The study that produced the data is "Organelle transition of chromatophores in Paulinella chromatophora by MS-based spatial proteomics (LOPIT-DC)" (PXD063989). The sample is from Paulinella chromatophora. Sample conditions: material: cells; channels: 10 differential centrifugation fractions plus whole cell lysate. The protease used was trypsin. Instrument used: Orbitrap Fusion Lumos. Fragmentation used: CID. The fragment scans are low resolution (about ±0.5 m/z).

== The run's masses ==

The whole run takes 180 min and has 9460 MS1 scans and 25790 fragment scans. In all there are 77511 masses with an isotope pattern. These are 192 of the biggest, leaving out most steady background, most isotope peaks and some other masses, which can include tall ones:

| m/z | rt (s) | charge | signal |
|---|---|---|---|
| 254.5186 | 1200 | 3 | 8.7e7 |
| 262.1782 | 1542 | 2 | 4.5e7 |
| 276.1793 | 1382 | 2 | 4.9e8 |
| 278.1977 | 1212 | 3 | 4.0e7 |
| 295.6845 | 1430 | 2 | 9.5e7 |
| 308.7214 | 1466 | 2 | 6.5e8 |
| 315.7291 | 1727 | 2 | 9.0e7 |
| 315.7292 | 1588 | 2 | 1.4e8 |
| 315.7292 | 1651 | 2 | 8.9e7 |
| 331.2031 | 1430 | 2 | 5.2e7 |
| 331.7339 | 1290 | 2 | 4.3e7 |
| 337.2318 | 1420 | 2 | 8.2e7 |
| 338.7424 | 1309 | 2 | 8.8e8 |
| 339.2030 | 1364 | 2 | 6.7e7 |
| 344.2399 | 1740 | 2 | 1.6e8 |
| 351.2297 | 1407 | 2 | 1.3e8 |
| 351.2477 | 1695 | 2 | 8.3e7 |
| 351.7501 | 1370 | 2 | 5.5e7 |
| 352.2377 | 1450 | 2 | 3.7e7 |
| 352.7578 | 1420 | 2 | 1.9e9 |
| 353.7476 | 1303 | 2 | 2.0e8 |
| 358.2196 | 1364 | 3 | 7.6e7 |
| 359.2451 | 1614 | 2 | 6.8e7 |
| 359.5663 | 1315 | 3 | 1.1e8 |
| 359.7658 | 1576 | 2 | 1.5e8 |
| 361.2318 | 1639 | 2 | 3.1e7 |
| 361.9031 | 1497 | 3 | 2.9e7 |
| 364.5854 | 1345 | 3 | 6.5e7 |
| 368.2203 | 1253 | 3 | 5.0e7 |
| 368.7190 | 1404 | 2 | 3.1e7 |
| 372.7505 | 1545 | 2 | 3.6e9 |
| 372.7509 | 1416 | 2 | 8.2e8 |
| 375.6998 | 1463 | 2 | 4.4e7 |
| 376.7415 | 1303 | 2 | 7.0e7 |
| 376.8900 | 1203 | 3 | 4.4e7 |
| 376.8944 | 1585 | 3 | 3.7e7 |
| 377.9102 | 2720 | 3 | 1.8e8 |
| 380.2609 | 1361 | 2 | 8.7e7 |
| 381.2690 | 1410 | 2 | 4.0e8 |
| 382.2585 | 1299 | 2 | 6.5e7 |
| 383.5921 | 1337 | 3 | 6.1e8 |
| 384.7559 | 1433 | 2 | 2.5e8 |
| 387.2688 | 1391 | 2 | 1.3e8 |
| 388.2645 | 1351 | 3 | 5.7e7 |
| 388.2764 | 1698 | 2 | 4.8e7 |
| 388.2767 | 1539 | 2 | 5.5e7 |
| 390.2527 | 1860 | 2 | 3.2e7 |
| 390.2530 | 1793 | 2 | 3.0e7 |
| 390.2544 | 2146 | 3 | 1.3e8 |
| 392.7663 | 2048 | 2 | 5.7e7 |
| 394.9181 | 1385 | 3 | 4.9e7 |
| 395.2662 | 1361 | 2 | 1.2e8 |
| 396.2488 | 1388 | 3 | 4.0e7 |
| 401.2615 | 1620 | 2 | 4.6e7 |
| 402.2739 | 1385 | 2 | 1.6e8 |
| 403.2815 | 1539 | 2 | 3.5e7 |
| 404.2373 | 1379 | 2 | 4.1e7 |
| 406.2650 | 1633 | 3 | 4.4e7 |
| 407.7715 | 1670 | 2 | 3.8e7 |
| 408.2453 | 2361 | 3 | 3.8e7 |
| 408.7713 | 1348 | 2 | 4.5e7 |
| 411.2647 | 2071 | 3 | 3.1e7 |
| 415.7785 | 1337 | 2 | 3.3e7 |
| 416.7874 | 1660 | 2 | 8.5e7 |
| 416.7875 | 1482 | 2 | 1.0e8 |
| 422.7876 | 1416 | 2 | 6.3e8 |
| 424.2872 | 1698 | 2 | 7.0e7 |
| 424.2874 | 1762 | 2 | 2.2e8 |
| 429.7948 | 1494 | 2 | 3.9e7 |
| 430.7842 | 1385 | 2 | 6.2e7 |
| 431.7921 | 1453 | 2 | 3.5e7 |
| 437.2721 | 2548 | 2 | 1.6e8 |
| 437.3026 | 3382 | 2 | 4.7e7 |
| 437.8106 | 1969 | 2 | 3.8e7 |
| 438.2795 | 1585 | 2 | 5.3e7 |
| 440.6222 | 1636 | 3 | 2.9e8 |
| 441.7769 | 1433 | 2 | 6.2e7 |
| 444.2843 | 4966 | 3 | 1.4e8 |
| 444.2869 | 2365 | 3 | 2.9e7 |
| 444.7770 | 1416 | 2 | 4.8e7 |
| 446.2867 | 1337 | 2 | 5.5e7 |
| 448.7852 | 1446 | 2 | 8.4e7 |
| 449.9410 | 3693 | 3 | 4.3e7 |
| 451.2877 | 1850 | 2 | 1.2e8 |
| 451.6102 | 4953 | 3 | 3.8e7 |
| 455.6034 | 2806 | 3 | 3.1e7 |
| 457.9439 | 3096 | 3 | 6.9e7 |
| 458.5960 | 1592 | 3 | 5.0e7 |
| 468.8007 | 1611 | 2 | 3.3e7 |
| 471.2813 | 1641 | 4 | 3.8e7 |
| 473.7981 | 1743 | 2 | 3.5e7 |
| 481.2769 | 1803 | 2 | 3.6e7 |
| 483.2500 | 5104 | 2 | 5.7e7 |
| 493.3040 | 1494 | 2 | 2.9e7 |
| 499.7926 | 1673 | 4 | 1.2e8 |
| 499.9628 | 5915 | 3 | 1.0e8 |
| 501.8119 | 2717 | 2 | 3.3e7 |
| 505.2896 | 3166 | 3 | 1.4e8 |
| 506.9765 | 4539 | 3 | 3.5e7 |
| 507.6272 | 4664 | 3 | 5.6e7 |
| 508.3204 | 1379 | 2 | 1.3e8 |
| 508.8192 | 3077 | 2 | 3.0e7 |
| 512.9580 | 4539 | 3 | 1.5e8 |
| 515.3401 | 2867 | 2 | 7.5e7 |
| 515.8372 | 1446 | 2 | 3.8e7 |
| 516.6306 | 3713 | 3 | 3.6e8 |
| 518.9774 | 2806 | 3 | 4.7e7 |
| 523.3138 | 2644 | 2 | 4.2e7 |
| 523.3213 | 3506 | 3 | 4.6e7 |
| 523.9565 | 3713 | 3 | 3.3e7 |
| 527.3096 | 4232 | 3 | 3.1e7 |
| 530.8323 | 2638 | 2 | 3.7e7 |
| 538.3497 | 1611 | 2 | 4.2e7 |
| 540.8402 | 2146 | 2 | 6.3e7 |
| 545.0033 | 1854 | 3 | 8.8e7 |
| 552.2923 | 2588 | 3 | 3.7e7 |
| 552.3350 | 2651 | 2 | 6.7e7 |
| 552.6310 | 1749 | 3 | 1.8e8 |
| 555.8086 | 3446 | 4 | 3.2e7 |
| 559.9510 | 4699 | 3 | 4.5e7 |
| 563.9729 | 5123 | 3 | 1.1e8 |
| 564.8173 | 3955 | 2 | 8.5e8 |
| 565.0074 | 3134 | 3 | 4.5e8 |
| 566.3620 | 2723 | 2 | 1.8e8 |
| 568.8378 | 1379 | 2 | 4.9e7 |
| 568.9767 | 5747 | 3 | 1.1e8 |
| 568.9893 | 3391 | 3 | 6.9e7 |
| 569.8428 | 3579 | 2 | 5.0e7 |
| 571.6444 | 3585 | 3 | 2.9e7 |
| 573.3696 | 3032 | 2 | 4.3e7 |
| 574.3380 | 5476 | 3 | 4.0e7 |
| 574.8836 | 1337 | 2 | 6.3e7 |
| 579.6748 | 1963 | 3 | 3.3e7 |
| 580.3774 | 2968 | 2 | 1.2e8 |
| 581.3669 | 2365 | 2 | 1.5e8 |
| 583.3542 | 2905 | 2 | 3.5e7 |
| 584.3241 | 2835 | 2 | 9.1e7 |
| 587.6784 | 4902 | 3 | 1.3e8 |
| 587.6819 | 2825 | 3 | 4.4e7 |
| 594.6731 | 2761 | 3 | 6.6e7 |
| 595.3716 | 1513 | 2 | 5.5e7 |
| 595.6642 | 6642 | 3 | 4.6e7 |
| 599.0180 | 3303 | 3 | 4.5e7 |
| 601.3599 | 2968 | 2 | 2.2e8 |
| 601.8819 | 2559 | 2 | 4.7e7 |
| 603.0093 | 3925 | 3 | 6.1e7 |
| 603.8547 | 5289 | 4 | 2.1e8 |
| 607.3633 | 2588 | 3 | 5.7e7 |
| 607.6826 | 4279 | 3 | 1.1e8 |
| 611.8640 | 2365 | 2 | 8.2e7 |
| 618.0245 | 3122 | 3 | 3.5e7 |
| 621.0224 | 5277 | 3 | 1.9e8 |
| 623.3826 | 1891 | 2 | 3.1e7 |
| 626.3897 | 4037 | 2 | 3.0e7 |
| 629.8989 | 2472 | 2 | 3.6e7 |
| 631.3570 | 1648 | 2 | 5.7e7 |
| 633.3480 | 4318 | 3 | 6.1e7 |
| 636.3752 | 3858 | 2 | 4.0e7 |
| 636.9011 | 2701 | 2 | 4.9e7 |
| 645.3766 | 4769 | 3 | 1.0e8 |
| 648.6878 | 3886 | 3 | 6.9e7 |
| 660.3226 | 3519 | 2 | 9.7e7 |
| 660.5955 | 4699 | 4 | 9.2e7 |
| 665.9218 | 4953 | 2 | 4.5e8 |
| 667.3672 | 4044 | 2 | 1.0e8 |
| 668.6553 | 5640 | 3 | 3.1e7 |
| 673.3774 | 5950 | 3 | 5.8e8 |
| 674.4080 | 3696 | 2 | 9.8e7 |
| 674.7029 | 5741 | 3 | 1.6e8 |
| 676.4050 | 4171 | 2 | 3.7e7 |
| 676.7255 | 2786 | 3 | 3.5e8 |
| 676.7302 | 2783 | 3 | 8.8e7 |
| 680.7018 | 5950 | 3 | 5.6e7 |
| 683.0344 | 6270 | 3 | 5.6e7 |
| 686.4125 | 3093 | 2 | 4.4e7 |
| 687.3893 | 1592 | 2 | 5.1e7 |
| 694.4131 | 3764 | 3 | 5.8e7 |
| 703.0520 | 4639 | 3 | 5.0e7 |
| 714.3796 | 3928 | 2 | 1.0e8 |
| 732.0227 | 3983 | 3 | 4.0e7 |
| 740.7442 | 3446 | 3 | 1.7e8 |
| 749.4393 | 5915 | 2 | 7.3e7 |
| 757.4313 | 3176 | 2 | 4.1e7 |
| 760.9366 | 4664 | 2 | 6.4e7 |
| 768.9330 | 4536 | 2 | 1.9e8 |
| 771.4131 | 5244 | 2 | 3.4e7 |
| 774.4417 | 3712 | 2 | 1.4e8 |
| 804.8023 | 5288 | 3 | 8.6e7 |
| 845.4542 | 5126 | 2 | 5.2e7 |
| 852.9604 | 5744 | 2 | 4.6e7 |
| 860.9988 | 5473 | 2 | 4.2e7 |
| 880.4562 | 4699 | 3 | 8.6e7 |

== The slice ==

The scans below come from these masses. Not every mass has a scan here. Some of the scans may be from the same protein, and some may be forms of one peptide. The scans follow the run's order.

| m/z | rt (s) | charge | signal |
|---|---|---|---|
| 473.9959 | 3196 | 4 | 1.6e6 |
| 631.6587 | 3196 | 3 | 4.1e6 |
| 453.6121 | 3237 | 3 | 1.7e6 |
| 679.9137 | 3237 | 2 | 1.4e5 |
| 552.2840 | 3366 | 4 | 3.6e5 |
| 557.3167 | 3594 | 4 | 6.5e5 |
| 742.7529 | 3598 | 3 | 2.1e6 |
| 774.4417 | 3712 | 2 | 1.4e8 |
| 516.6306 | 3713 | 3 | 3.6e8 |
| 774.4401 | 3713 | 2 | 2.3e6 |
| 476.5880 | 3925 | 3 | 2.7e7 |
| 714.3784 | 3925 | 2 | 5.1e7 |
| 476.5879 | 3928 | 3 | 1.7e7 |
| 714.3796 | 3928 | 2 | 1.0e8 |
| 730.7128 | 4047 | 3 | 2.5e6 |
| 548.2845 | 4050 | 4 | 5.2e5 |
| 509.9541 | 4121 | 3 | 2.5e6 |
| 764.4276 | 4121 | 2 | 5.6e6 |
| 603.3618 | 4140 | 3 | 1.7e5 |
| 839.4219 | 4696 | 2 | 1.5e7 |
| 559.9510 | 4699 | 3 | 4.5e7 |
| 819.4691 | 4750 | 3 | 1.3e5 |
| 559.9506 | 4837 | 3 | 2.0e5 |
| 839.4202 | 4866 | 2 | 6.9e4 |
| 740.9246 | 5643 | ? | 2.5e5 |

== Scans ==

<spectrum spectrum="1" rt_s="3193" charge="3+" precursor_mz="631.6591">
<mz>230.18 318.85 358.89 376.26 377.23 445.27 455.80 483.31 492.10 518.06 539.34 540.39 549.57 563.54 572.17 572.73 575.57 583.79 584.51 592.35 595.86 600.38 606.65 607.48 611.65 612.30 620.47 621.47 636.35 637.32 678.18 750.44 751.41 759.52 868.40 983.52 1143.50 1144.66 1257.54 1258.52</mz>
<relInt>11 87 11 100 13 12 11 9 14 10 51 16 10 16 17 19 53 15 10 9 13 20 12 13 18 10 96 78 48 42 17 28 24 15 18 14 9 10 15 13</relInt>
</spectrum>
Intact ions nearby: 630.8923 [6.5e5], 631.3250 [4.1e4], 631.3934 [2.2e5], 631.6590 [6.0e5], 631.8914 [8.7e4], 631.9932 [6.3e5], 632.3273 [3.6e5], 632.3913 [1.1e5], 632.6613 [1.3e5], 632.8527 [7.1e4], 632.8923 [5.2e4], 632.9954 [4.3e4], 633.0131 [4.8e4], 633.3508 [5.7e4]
Suggested sequence: SK(+229.16)FFEDC(+57.02)NPYK(+229.16) - 99%
Source protein: Phycobilisome linker polypeptide (cpcC, B1X535, Paulinella chromatophora)
Peak assignments: 318.85 y3++ | 376.26 y1 | 377.23 y1 13C | 445.27 b2 | 455.80 y5++ | 483.31 b6-H2O++ | 492.10 b6++ | 539.34 y2 | 540.39 y2 13C | 572.73 b7++ | 592.35 b3 | 620.47 b8-H2O++ | 636.35 y3 | 678.18 b9++ | 750.44 y4 | 759.52 b10++ | 868.40 b5 | 983.52 b6 | 1143.50 b7 | 1257.54 b8 | 1258.52 b8 13C

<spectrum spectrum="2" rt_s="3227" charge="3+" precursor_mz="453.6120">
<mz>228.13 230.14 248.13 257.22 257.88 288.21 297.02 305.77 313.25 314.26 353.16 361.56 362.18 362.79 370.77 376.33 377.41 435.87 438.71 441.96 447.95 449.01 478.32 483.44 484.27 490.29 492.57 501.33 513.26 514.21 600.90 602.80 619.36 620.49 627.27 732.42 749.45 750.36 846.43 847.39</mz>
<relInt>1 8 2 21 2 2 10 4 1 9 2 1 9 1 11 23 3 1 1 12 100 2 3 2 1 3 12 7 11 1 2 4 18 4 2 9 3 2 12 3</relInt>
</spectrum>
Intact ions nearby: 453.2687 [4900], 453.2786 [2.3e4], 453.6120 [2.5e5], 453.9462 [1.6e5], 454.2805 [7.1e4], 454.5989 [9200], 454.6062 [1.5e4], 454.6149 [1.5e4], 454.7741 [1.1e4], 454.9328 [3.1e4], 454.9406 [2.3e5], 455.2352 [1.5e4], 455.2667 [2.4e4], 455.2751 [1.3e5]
Suggested sequence: (+229.16)-FIELNHK(+229.16) - 99%
Source protein: Phycobilisome linker polypeptide (cpcC, B1X535, Paulinella chromatophora)
Peak assignments: 257.22 y2++ | 314.26 y3++ | 362.18 y4-NH3++ or y4-H2O++ | 370.77 y4++ | 376.33 y1 | 377.41 y1 13C | 447.95 parent-H2O+++ | 490.29 b2 | 492.57 b6++ | 513.26 y2 | 514.21 y2 13C | 619.36 b3 | 620.49 b3 13C | 627.27 y3 | 732.42 b4 | 846.43 b5 | 847.39 b5 13C

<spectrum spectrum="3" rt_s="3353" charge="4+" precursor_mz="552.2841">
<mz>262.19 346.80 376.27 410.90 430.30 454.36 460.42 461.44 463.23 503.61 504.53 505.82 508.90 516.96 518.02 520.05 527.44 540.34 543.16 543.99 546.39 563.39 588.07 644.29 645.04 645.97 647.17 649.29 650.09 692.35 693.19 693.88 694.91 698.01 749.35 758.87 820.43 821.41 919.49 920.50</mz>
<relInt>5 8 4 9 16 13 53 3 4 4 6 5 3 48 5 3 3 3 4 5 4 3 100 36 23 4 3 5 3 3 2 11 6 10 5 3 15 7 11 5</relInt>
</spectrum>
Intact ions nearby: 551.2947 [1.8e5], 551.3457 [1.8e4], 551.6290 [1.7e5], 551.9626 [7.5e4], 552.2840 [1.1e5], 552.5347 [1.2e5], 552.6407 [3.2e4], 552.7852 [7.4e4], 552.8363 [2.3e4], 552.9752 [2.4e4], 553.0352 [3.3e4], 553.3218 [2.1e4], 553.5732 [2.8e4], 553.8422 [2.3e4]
Suggested sequence: (+229.16)-AVYEQVLGNQHIM(+15.99)SSER - 90%
Source protein: Phycobilisome linker polypeptide (cpcC, B1X535, Paulinella chromatophora)
Peak assignments: 410.90 b5++ | 430.30 y11+++ | 460.42 b6++ | 516.96 b7++ | 563.39 b3 | 588.07 y10++ | 644.29 y11++ | 692.35 b4 | 693.88 y12++ | 820.43 b5 | 821.41 b5 13C | 919.49 b6 | 920.50 b6 13C

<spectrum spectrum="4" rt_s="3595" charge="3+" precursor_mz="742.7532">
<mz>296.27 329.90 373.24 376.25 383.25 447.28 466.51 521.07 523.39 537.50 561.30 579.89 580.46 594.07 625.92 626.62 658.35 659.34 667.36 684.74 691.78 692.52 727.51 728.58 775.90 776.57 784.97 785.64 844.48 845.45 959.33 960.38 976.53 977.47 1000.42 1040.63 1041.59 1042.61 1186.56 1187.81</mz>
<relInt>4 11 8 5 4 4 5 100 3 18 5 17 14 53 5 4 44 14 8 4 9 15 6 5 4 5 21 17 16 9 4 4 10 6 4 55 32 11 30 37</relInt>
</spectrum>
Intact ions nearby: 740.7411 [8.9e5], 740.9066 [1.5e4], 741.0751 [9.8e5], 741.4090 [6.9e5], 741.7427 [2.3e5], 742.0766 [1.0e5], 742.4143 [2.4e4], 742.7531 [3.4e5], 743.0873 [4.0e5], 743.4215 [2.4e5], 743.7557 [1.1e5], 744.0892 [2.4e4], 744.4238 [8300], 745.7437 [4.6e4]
Suggested sequence: LNPSVHAEQPIPVVSPNAK(+229.16) - 99%
Source protein: Phycobilisome linker polypeptide (cpcC, B1X535, Paulinella chromatophora)
Peak assignments: 329.90 y4++ | 373.24 y5++ | 376.25 y1 | 447.28 y2 | 521.07 y8++ | 537.50 b10++ | 561.30 y3 | 594.07 b11++ | 625.92 y10++ | 658.35 y4 | 659.34 y4 13C | 667.36 y17+++ | 691.78 b13++ | 727.51 y5-H2O | 775.90 b15-H2O++ | 784.97 b15++ | 844.48 y6 | 845.45 y6 13C | 976.53 b9 | 977.47 b9 13C | 1040.63 y8 | 1041.59 y8 13C | 1186.56 b11

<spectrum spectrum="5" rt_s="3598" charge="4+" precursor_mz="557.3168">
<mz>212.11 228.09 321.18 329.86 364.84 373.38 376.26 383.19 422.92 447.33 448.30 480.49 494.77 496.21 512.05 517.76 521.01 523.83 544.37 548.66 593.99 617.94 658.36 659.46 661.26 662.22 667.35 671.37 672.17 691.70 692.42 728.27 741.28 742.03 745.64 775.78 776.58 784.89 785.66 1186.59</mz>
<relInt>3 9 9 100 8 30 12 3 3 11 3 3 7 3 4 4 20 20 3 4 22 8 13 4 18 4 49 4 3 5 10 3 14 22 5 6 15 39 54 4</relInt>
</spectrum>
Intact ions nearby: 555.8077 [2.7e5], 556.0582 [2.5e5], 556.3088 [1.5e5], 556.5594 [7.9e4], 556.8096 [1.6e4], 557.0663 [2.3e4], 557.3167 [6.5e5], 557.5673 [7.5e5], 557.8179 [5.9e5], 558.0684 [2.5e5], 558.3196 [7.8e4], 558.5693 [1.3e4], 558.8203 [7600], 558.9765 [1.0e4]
The same neutral mass as scan 4, at another charge and at about the same time. Recurring here: that scan's b15++, y1, y2, y4, y4++, y5++, y8++ and y17+++.
Suggested sequence: LNPSVHAEQPIPVVSPNAK(+229.16) - 90%
Source protein: Phycobilisome linker polypeptide (cpcC, B1X535, Paulinella chromatophora)
Peak assignments: 228.09 b2 | 329.86 y4++ | 373.38 y5++ | 376.26 y1 | 422.92 y6++ | 447.33 y2 | 448.30 y2 13C | 521.01 y8++ | 544.37 y3-NH3 | 593.99 b11++ | 658.36 y4 | 659.46 y4 13C | 667.35 y17+++ | 741.28 b14++ | 784.89 b15++ | 1186.59 b11

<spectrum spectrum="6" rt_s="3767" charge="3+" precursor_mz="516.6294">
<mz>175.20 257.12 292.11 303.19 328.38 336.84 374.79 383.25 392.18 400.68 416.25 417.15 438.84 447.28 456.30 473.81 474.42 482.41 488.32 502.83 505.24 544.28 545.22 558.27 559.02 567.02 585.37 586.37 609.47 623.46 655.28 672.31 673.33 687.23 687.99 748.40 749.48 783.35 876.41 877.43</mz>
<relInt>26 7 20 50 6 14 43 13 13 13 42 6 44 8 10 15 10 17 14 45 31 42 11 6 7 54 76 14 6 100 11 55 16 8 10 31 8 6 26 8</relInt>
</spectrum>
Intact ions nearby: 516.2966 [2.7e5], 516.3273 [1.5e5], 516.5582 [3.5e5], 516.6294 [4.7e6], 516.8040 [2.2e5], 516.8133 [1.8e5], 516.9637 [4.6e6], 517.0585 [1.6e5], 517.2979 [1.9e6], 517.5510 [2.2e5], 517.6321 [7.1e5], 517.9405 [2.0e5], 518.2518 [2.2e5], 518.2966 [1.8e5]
Suggested sequence: (+229.16)-LLEYQQQIQR - 99%
Source protein: Phycobilisome linker polypeptide (cpcC, B1X535, Paulinella chromatophora)
Peak assignments: 175.20 y1 | 303.19 y2 | 336.84 y5++ | 400.68 y6++ | 416.25 y3 | 417.15 y3 13C | 438.84 b5++ | 456.30 b2 | 482.41 y7++ | 502.83 b6++ | 544.28 y4 | 545.22 y4 13C | 567.02 b7++ | 585.37 b3 | 586.37 b3 13C | 623.46 b8++ | 655.28 y5-NH3 | 672.31 y5 | 673.33 y5 13C | 687.23 b9++ | 748.40 b4 | 749.48 b4 13C | 783.35 y6-NH3 | 876.41 b5 | 877.43 b5 13C

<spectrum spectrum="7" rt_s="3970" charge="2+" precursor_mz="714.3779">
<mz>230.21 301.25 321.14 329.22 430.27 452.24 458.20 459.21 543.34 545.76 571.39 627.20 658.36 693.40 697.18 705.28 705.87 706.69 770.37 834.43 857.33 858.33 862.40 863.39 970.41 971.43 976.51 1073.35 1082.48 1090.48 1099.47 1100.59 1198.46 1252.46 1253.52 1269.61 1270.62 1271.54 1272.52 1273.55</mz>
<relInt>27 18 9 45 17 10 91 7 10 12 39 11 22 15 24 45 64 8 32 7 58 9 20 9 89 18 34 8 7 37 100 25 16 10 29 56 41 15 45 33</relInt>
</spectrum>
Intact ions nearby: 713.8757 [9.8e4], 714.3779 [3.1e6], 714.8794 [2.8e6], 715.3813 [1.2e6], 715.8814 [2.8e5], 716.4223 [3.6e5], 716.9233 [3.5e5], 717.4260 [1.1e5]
Suggested sequence: (+229.16)-VEISGFNNYR - 99%
Source protein: Phycobilisome linker polypeptide (cpcC, B1X535, Paulinella chromatophora)
Peak assignments: 301.25 a1 | 321.14 y2-NH3 | 329.22 b1 | 430.27 a2 | 452.24 y3 | 458.20 b2 | 459.21 b2 13C | 543.34 a3 | 571.39 b3 | 658.36 b4 | 705.87 parent-H2O++ | 770.37 y6 | 834.43 a6 | 857.33 y7 | 858.33 y7 13C | 862.40 b6 | 863.39 b6 13C | 970.41 y8 | 971.43 y8 13C | 976.51 b7 | 1073.35 b8-NH3 | 1082.48 y9-NH3 | 1090.48 b8 | 1099.47 y9 | 1100.59 y9 13C | 1253.52 b9

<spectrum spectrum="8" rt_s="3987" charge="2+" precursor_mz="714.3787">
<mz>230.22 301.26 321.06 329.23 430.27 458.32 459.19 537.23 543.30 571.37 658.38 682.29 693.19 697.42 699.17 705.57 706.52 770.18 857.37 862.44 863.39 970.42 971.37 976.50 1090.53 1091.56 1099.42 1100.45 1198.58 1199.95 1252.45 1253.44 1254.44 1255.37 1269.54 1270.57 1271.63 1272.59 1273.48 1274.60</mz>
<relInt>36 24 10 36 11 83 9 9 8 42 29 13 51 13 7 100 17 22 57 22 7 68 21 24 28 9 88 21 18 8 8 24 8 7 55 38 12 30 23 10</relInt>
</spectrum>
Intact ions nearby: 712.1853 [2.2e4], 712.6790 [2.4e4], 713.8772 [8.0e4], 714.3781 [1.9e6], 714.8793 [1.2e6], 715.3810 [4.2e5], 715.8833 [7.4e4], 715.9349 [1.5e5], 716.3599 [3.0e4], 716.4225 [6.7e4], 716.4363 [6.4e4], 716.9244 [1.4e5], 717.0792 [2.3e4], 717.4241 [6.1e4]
The same precursor as scan 7 and at about the same time. The peaks in common include that scan's b4, b6, b7, b8, y6, y7, y8 and y9.
Suggested sequence: (+229.16)-VEISGFNNYR - 99%
Source protein: Phycobilisome linker polypeptide (cpcC, B1X535, Paulinella chromatophora)
Peak assignments: 301.26 a1 | 321.06 y2-NH3 | 329.23 b1 | 430.27 a2 | 458.32 b2 | 459.19 b2 13C | 543.30 a3 | 571.37 b3 | 658.38 b4 | 697.42 b5-H2O | 705.57 parent-H2O++ | 770.18 y6 | 857.37 y7 | 862.44 b6 | 863.39 b6 13C | 970.42 y8 | 971.37 y8 13C | 976.50 b7 | 1090.53 b8 | 1091.56 b8 13C | 1099.42 y9 | 1100.45 y9 13C

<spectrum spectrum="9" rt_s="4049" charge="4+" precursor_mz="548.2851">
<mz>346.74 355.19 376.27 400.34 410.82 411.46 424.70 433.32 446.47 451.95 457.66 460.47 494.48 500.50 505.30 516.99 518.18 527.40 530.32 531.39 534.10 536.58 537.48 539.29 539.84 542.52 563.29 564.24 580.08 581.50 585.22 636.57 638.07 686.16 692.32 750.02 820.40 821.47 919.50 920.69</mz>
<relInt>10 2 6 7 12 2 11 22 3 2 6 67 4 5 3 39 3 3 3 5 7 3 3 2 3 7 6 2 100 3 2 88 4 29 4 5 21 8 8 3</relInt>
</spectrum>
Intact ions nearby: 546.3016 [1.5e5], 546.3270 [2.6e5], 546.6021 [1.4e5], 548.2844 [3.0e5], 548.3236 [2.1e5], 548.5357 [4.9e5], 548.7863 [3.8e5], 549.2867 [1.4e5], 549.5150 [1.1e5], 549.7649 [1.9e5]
Against scan 3, the neutral mass is about 16.00 Da lighter. The peaks in common include that scan's b3, b4, b5, b5++, b6, b6++ and b7++. Moved by the same mass, divided by the ion's charge: that scan's y10++ to 580.08, y11++ to 636.57, y11+++ to 424.70, y12++ to 686.16.
Suggested sequence: (+229.16)-AVYEQVLGNQHIMSSER - 90%
Source protein: Phycobilisome linker polypeptide (cpcC, B1X535, Paulinella chromatophora)
Peak assignments: 346.74 b4++ | 400.34 b2 | 410.82 b5++ | 424.70 y11+++ | 460.47 b6++ | 516.99 b7++ | 563.29 b3 | 564.24 b3 13C | 580.08 y10++ | 636.57 y11++ | 686.16 y12++ | 692.32 b4 | 750.02 y13++ | 820.40 b5 | 821.47 b5 13C | 919.50 b6 | 920.69 b6 13C

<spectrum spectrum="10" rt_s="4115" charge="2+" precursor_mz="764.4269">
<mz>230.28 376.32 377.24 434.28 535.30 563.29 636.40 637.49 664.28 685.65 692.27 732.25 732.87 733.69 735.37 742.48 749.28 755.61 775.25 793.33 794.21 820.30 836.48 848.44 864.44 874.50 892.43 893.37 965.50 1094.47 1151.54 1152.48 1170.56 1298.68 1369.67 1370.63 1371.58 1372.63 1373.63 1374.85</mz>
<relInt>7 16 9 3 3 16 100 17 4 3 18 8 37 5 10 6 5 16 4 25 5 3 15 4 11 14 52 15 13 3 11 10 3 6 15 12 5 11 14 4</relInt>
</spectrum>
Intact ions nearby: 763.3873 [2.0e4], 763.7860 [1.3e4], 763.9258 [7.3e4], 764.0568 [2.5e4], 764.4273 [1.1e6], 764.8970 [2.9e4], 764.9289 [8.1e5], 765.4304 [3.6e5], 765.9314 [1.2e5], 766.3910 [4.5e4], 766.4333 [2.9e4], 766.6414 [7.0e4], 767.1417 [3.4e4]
Suggested sequence: (+229.16)-FGEETVPYK(+229.16) - 99%
Source protein: Phycobilisome linker polypeptide (cpcC, B1X535, Paulinella chromatophora)
Peak assignments: 376.32 y1 | 377.24 b1 | 434.28 b2 | 535.30 a3 | 563.29 b3 | 636.40 y3 | 637.49 y3 13C | 664.28 a4 | 692.27 b4 | 735.37 y4 | 755.61 parent-H2O++ | 775.25 b5-H2O | 793.33 b5 | 794.21 b5 13C | 836.48 y5 | 864.44 a6 | 874.50 b6-H2O | 892.43 b6 | 893.37 b6 13C | 965.50 y6 | 1094.47 y7 | 1151.54 y8

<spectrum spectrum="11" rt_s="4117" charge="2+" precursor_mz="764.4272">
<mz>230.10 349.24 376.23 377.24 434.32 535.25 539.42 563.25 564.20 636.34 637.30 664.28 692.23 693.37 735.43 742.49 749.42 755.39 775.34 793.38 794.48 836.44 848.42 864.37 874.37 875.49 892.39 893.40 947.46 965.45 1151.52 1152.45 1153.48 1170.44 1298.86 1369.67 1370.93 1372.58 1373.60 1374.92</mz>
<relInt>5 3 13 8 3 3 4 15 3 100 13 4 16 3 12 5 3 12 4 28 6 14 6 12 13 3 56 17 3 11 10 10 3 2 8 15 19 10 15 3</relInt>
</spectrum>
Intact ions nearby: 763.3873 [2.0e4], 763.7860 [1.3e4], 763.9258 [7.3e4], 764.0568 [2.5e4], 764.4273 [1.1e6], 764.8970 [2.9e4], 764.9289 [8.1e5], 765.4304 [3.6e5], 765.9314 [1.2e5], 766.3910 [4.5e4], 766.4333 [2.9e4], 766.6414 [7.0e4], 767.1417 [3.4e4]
Same precursor as scan 10 and at about the same time. Shared peaks include scan 10's b5, b6, y1, y3, y4, y5, y6 and y8.
Suggested sequence: (+229.16)-FGEETVPYK(+229.16) - 99%
Source protein: Phycobilisome linker polypeptide (cpcC, B1X535, Paulinella chromatophora)
Peak assignments: 349.24 a1 | 376.23 y1 | 434.32 b2 | 535.25 a3 | 539.42 y2 | 563.25 b3 | 564.20 b3 13C | 636.34 y3 | 637.30 y3 13C | 664.28 a4 | 692.23 b4 | 693.37 b4 13C | 735.43 y4 | 755.39 parent-H2O++ | 775.34 b5-H2O | 793.38 b5 | 794.48 b5 13C | 836.44 y5 | 864.37 a6 | 874.37 b6-H2O | 875.49 b6-H2O 13C | 892.39 b6 | 893.40 b6 13C | 947.46 y6-H2O | 965.45 y6 | 1151.52 y8 | 1152.45 b8 | 1153.48 b8 13C

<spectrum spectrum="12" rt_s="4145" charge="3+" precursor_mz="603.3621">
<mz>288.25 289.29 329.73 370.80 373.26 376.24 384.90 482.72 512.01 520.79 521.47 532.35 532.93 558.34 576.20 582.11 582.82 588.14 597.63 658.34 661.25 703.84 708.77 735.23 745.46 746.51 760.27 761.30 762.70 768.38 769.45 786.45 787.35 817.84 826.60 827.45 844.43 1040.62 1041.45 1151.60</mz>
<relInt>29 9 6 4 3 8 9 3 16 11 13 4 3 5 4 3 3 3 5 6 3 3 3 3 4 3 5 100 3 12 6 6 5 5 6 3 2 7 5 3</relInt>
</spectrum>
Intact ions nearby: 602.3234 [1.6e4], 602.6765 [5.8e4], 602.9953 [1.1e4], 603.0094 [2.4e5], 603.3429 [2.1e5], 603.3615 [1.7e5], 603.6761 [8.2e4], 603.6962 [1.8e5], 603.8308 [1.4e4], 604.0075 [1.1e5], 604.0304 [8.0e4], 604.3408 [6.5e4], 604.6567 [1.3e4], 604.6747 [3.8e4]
Against scan 4, this peptide measures about 418.17 Da lighter. Recurring here: scan 4's y1, y4, y4++, y5++, y6, y8 and y8++. Moved by the same mass, divided by the ion's charge: scan 4's b9 to 558.34 (b3 here), b11 to 768.38 (b5 here), b11++ to 384.90 (b5++ here), b13++ to 482.72 (b7++ here).
Suggested sequence: (+229.16)-AEQPIPVVSPNAK(+229.16) - 99%
Source protein: Phycobilisome linker polypeptide (cpcC, B1X535, Paulinella chromatophora)
Peak assignments: 329.73 y4++ | 373.26 y5++ | 376.24 y1 | 384.90 b5++ | 482.72 b7++ | 512.01 y8-H2O++ | 520.79 y8++ | 532.35 b8++ | 558.34 b3 | 658.34 y4 | 745.46 y5 | 768.38 b5 | 769.45 b5 13C | 844.43 y6 | 1040.62 y8 | 1041.45 y8 13C

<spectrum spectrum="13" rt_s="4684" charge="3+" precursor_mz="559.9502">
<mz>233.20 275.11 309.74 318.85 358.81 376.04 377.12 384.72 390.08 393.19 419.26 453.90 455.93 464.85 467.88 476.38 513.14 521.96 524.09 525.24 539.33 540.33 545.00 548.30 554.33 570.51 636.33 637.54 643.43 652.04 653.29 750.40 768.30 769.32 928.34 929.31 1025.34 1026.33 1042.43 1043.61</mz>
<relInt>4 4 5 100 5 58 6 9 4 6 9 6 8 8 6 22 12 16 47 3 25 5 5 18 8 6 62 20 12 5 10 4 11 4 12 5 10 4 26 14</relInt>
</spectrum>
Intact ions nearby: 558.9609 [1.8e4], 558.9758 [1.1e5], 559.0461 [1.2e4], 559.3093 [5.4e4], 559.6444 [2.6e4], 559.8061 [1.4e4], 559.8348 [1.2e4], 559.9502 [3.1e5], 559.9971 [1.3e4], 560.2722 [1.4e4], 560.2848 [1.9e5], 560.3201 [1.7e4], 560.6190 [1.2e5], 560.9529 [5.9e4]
Compared with scan 1, the neutral mass is about 215.13 Da lighter. Recurring here: scan 1's y2, y3, y3++ and y4. Shifted by that mass, divided by the ion's charge: that scan's b5 to 653.29 (b3 here), b6 to 768.30 (b4 here), b6++ to 384.72 (b4++ here), b7 to 928.34 (b5 here), b7++ to 464.85 (b5++ here).
Suggested sequence: (+229.16)-FFEDC(+57.02)NPYK(+229.16) - 99%
Source protein: Phycobilisome linker polypeptide (cpcC, B1X535, Paulinella chromatophora)
Peak assignments: 318.85 y3++ | 376.04 y4++ or y1 | 384.72 b4++ | 455.93 y5++ or b5-H2O++ | 464.85 b5++ | 513.14 y6++ | 521.96 b6++ | 524.09 b2 | 525.24 b2 13C | 539.33 y2 | 540.33 y2 13C | 636.33 y3 | 653.29 b3 | 750.40 y4 | 768.30 b4 | 769.32 b4 13C | 928.34 b5 | 929.31 b5 13C | 1025.34 y6 | 1026.33 y6 13C | 1042.43 b6 | 1043.61 b6 13C

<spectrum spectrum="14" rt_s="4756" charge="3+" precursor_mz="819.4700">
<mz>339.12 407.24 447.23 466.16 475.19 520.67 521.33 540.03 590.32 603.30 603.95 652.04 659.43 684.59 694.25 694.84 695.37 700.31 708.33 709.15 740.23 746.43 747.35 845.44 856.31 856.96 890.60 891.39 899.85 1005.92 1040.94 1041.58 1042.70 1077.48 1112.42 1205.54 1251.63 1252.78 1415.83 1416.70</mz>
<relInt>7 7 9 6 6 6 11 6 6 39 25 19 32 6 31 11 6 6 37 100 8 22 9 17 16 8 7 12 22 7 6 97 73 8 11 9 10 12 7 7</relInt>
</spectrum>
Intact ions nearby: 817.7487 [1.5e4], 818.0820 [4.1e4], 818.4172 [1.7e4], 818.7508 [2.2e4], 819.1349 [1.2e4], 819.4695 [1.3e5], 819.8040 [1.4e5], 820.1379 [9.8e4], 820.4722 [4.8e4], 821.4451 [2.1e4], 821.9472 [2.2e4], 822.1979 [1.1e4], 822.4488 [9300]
Compared with scan 5, the neutral mass is about 230.15 Da heavier. Recurring here: scan 5's y2 and y8++. Moved by the same mass, divided by the ion's charge: that scan's b14++ to 856.31.
Suggested sequence: (+229.16)-LNPSVHAEQPIPVVSPN(+0.98)AK(+229.16) - 95%
Source protein: Phycobilisome linker polypeptide (cpcC, B1X535, Paulinella chromatophora)
Peak assignments: 447.23 y2 | 475.19 b7++ | 521.33 y8++ | 603.30 b9++ | 652.04 b10++ | 659.43 y4 | 708.33 b11++ | 740.23 b5 | 746.43 y5 | 747.35 y5 13C | 845.44 y6 | 856.31 b14++ | 890.60 b15-H2O++ | 1005.92 b17++ | 1040.94 b18++ | 1041.58 y8 | 1042.70 y8 13C | 1077.48 b8 | 1205.54 b9 | 1251.63 y10 | 1415.83 b11 | 1416.70 b11 13C

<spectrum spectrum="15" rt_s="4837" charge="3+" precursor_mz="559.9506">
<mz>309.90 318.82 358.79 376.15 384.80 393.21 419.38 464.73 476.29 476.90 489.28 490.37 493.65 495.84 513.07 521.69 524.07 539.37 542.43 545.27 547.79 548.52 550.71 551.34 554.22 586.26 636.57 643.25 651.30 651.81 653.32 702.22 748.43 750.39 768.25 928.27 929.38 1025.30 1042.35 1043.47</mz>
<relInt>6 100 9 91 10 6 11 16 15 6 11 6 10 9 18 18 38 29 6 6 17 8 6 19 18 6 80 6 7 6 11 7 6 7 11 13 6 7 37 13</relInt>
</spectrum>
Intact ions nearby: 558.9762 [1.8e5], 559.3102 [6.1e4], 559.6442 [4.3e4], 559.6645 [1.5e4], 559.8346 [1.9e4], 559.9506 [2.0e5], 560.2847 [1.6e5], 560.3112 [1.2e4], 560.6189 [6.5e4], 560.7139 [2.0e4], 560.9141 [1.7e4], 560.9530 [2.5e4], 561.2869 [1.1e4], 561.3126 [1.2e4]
The same precursor as scan 13, but 3 min later. The peaks in common include that scan's b5, b5++, b6, b6++, y2, y3, y3++ and y4.
Suggested sequence: (+229.16)-FFEDC(+57.02)NPYK(+229.16) - 99%
Source protein: Phycobilisome linker polypeptide (cpcC, B1X535, Paulinella chromatophora)
Peak assignments: 318.82 y3++ | 376.15 y1 | 384.80 b4++ | 464.73 b5++ | 513.07 y6++ or b6-H2O++ | 521.69 b6++ | 524.07 b2 | 539.37 y2 | 554.22 parent-H2O+++ | 636.57 y3 | 651.30 y8++ | 653.32 b3 | 750.39 y4 | 768.25 b4 | 928.27 b5 | 929.38 b5 13C | 1042.35 b6 | 1043.47 b6 13C

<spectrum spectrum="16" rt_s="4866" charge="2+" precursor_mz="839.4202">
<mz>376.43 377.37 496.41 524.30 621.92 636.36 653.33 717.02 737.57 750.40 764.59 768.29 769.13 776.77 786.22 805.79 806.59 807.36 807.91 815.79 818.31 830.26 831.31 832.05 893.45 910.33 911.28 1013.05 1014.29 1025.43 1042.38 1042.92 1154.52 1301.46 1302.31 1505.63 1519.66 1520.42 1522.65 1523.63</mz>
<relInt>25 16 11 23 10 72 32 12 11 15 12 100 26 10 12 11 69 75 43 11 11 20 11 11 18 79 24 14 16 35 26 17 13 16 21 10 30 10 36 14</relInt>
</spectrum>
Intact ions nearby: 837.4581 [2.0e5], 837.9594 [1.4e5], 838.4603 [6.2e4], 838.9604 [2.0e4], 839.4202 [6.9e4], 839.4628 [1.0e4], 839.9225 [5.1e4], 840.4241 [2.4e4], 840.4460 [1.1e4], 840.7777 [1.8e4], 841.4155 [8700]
Same neutral mass as scan 13, in a different charge state, but 3 min later. The peaks in common include that scan's b2, b3, b4, b6, y3, y4 and y6.
Suggested sequence: (+229.16)-FFEDC(+57.02)NPYK(+229.16) - 99%
Source protein: Phycobilisome linker polypeptide (cpcC, B1X535, Paulinella chromatophora)
Peak assignments: 376.43 y1 | 496.41 a2 | 524.30 b2 | 636.36 y3 | 653.33 b3 | 750.40 y4 | 768.29 b4 | 769.13 b4 13C | 830.26 parent-H2O++ | 893.45 y5-NH3 | 910.33 y5 | 911.28 y5 13C | 1025.43 y6 | 1042.38 b6 | 1154.52 y7 | 1301.46 y8 | 1302.31 b8

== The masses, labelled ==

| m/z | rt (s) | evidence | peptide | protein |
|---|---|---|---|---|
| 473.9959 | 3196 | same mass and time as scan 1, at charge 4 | SK(+229.16)FFEDC(+57.02)NPYK(+229.16) | cpcC |
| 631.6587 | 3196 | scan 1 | SK(+229.16)FFEDC(+57.02)NPYK(+229.16) | cpcC |
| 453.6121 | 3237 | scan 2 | (+229.16)-FIELNHK(+229.16) | cpcC |
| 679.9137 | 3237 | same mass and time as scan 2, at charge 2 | (+229.16)-FIELNHK(+229.16) | cpcC |
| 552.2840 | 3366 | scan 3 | (+229.16)-AVYEQVLGNQHIM(+15.99)SSER | cpcC |
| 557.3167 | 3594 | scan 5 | LNPSVHAEQPIPVVSPNAK(+229.16) | cpcC |
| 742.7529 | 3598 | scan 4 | LNPSVHAEQPIPVVSPNAK(+229.16) | cpcC |
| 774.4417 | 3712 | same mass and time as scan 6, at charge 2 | (+229.16)-LLEYQQQIQR | cpcC |
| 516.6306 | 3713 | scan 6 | (+229.16)-LLEYQQQIQR | cpcC |
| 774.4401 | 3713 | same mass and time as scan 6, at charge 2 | (+229.16)-LLEYQQQIQR | cpcC |
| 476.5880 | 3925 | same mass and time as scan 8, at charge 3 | (+229.16)-VEISGFNNYR | cpcC |
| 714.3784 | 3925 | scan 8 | (+229.16)-VEISGFNNYR | cpcC |
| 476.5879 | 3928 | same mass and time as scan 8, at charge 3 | (+229.16)-VEISGFNNYR | cpcC |
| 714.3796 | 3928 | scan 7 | (+229.16)-VEISGFNNYR | cpcC |
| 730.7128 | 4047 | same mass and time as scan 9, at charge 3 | (+229.16)-AVYEQVLGNQHIMSSER | cpcC |
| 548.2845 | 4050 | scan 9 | (+229.16)-AVYEQVLGNQHIMSSER | cpcC |
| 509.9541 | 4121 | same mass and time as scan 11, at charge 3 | (+229.16)-FGEETVPYK(+229.16) | cpcC |
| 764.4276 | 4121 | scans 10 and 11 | (+229.16)-FGEETVPYK(+229.16) | cpcC |
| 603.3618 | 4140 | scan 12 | (+229.16)-AEQPIPVVSPNAK(+229.16) | cpcC |
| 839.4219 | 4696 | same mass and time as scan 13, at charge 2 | (+229.16)-FFEDC(+57.02)NPYK(+229.16) | cpcC |
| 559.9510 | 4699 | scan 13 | (+229.16)-FFEDC(+57.02)NPYK(+229.16) | cpcC |
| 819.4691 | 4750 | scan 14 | (+229.16)-LNPSVHAEQPIPVVSPN(+0.98)AK(+229.16) | cpcC |
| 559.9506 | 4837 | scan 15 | (+229.16)-FFEDC(+57.02)NPYK(+229.16) | cpcC |
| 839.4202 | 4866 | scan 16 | (+229.16)-FFEDC(+57.02)NPYK(+229.16) | cpcC |
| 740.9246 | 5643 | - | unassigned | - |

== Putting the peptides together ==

- Scans 1, 2, 3, 4, 5, 6, 7, 8, 9, 10, 11, 12, 13, 14, 15 and 16: 9 peptides of Phycobilisome linker polypeptide (cpcC, B1X535, Paulinella chromatophora). These scans cover residues 37-53, 83-100, 142-150, 189-207, 235-244 and 260-269 of its 281 residues.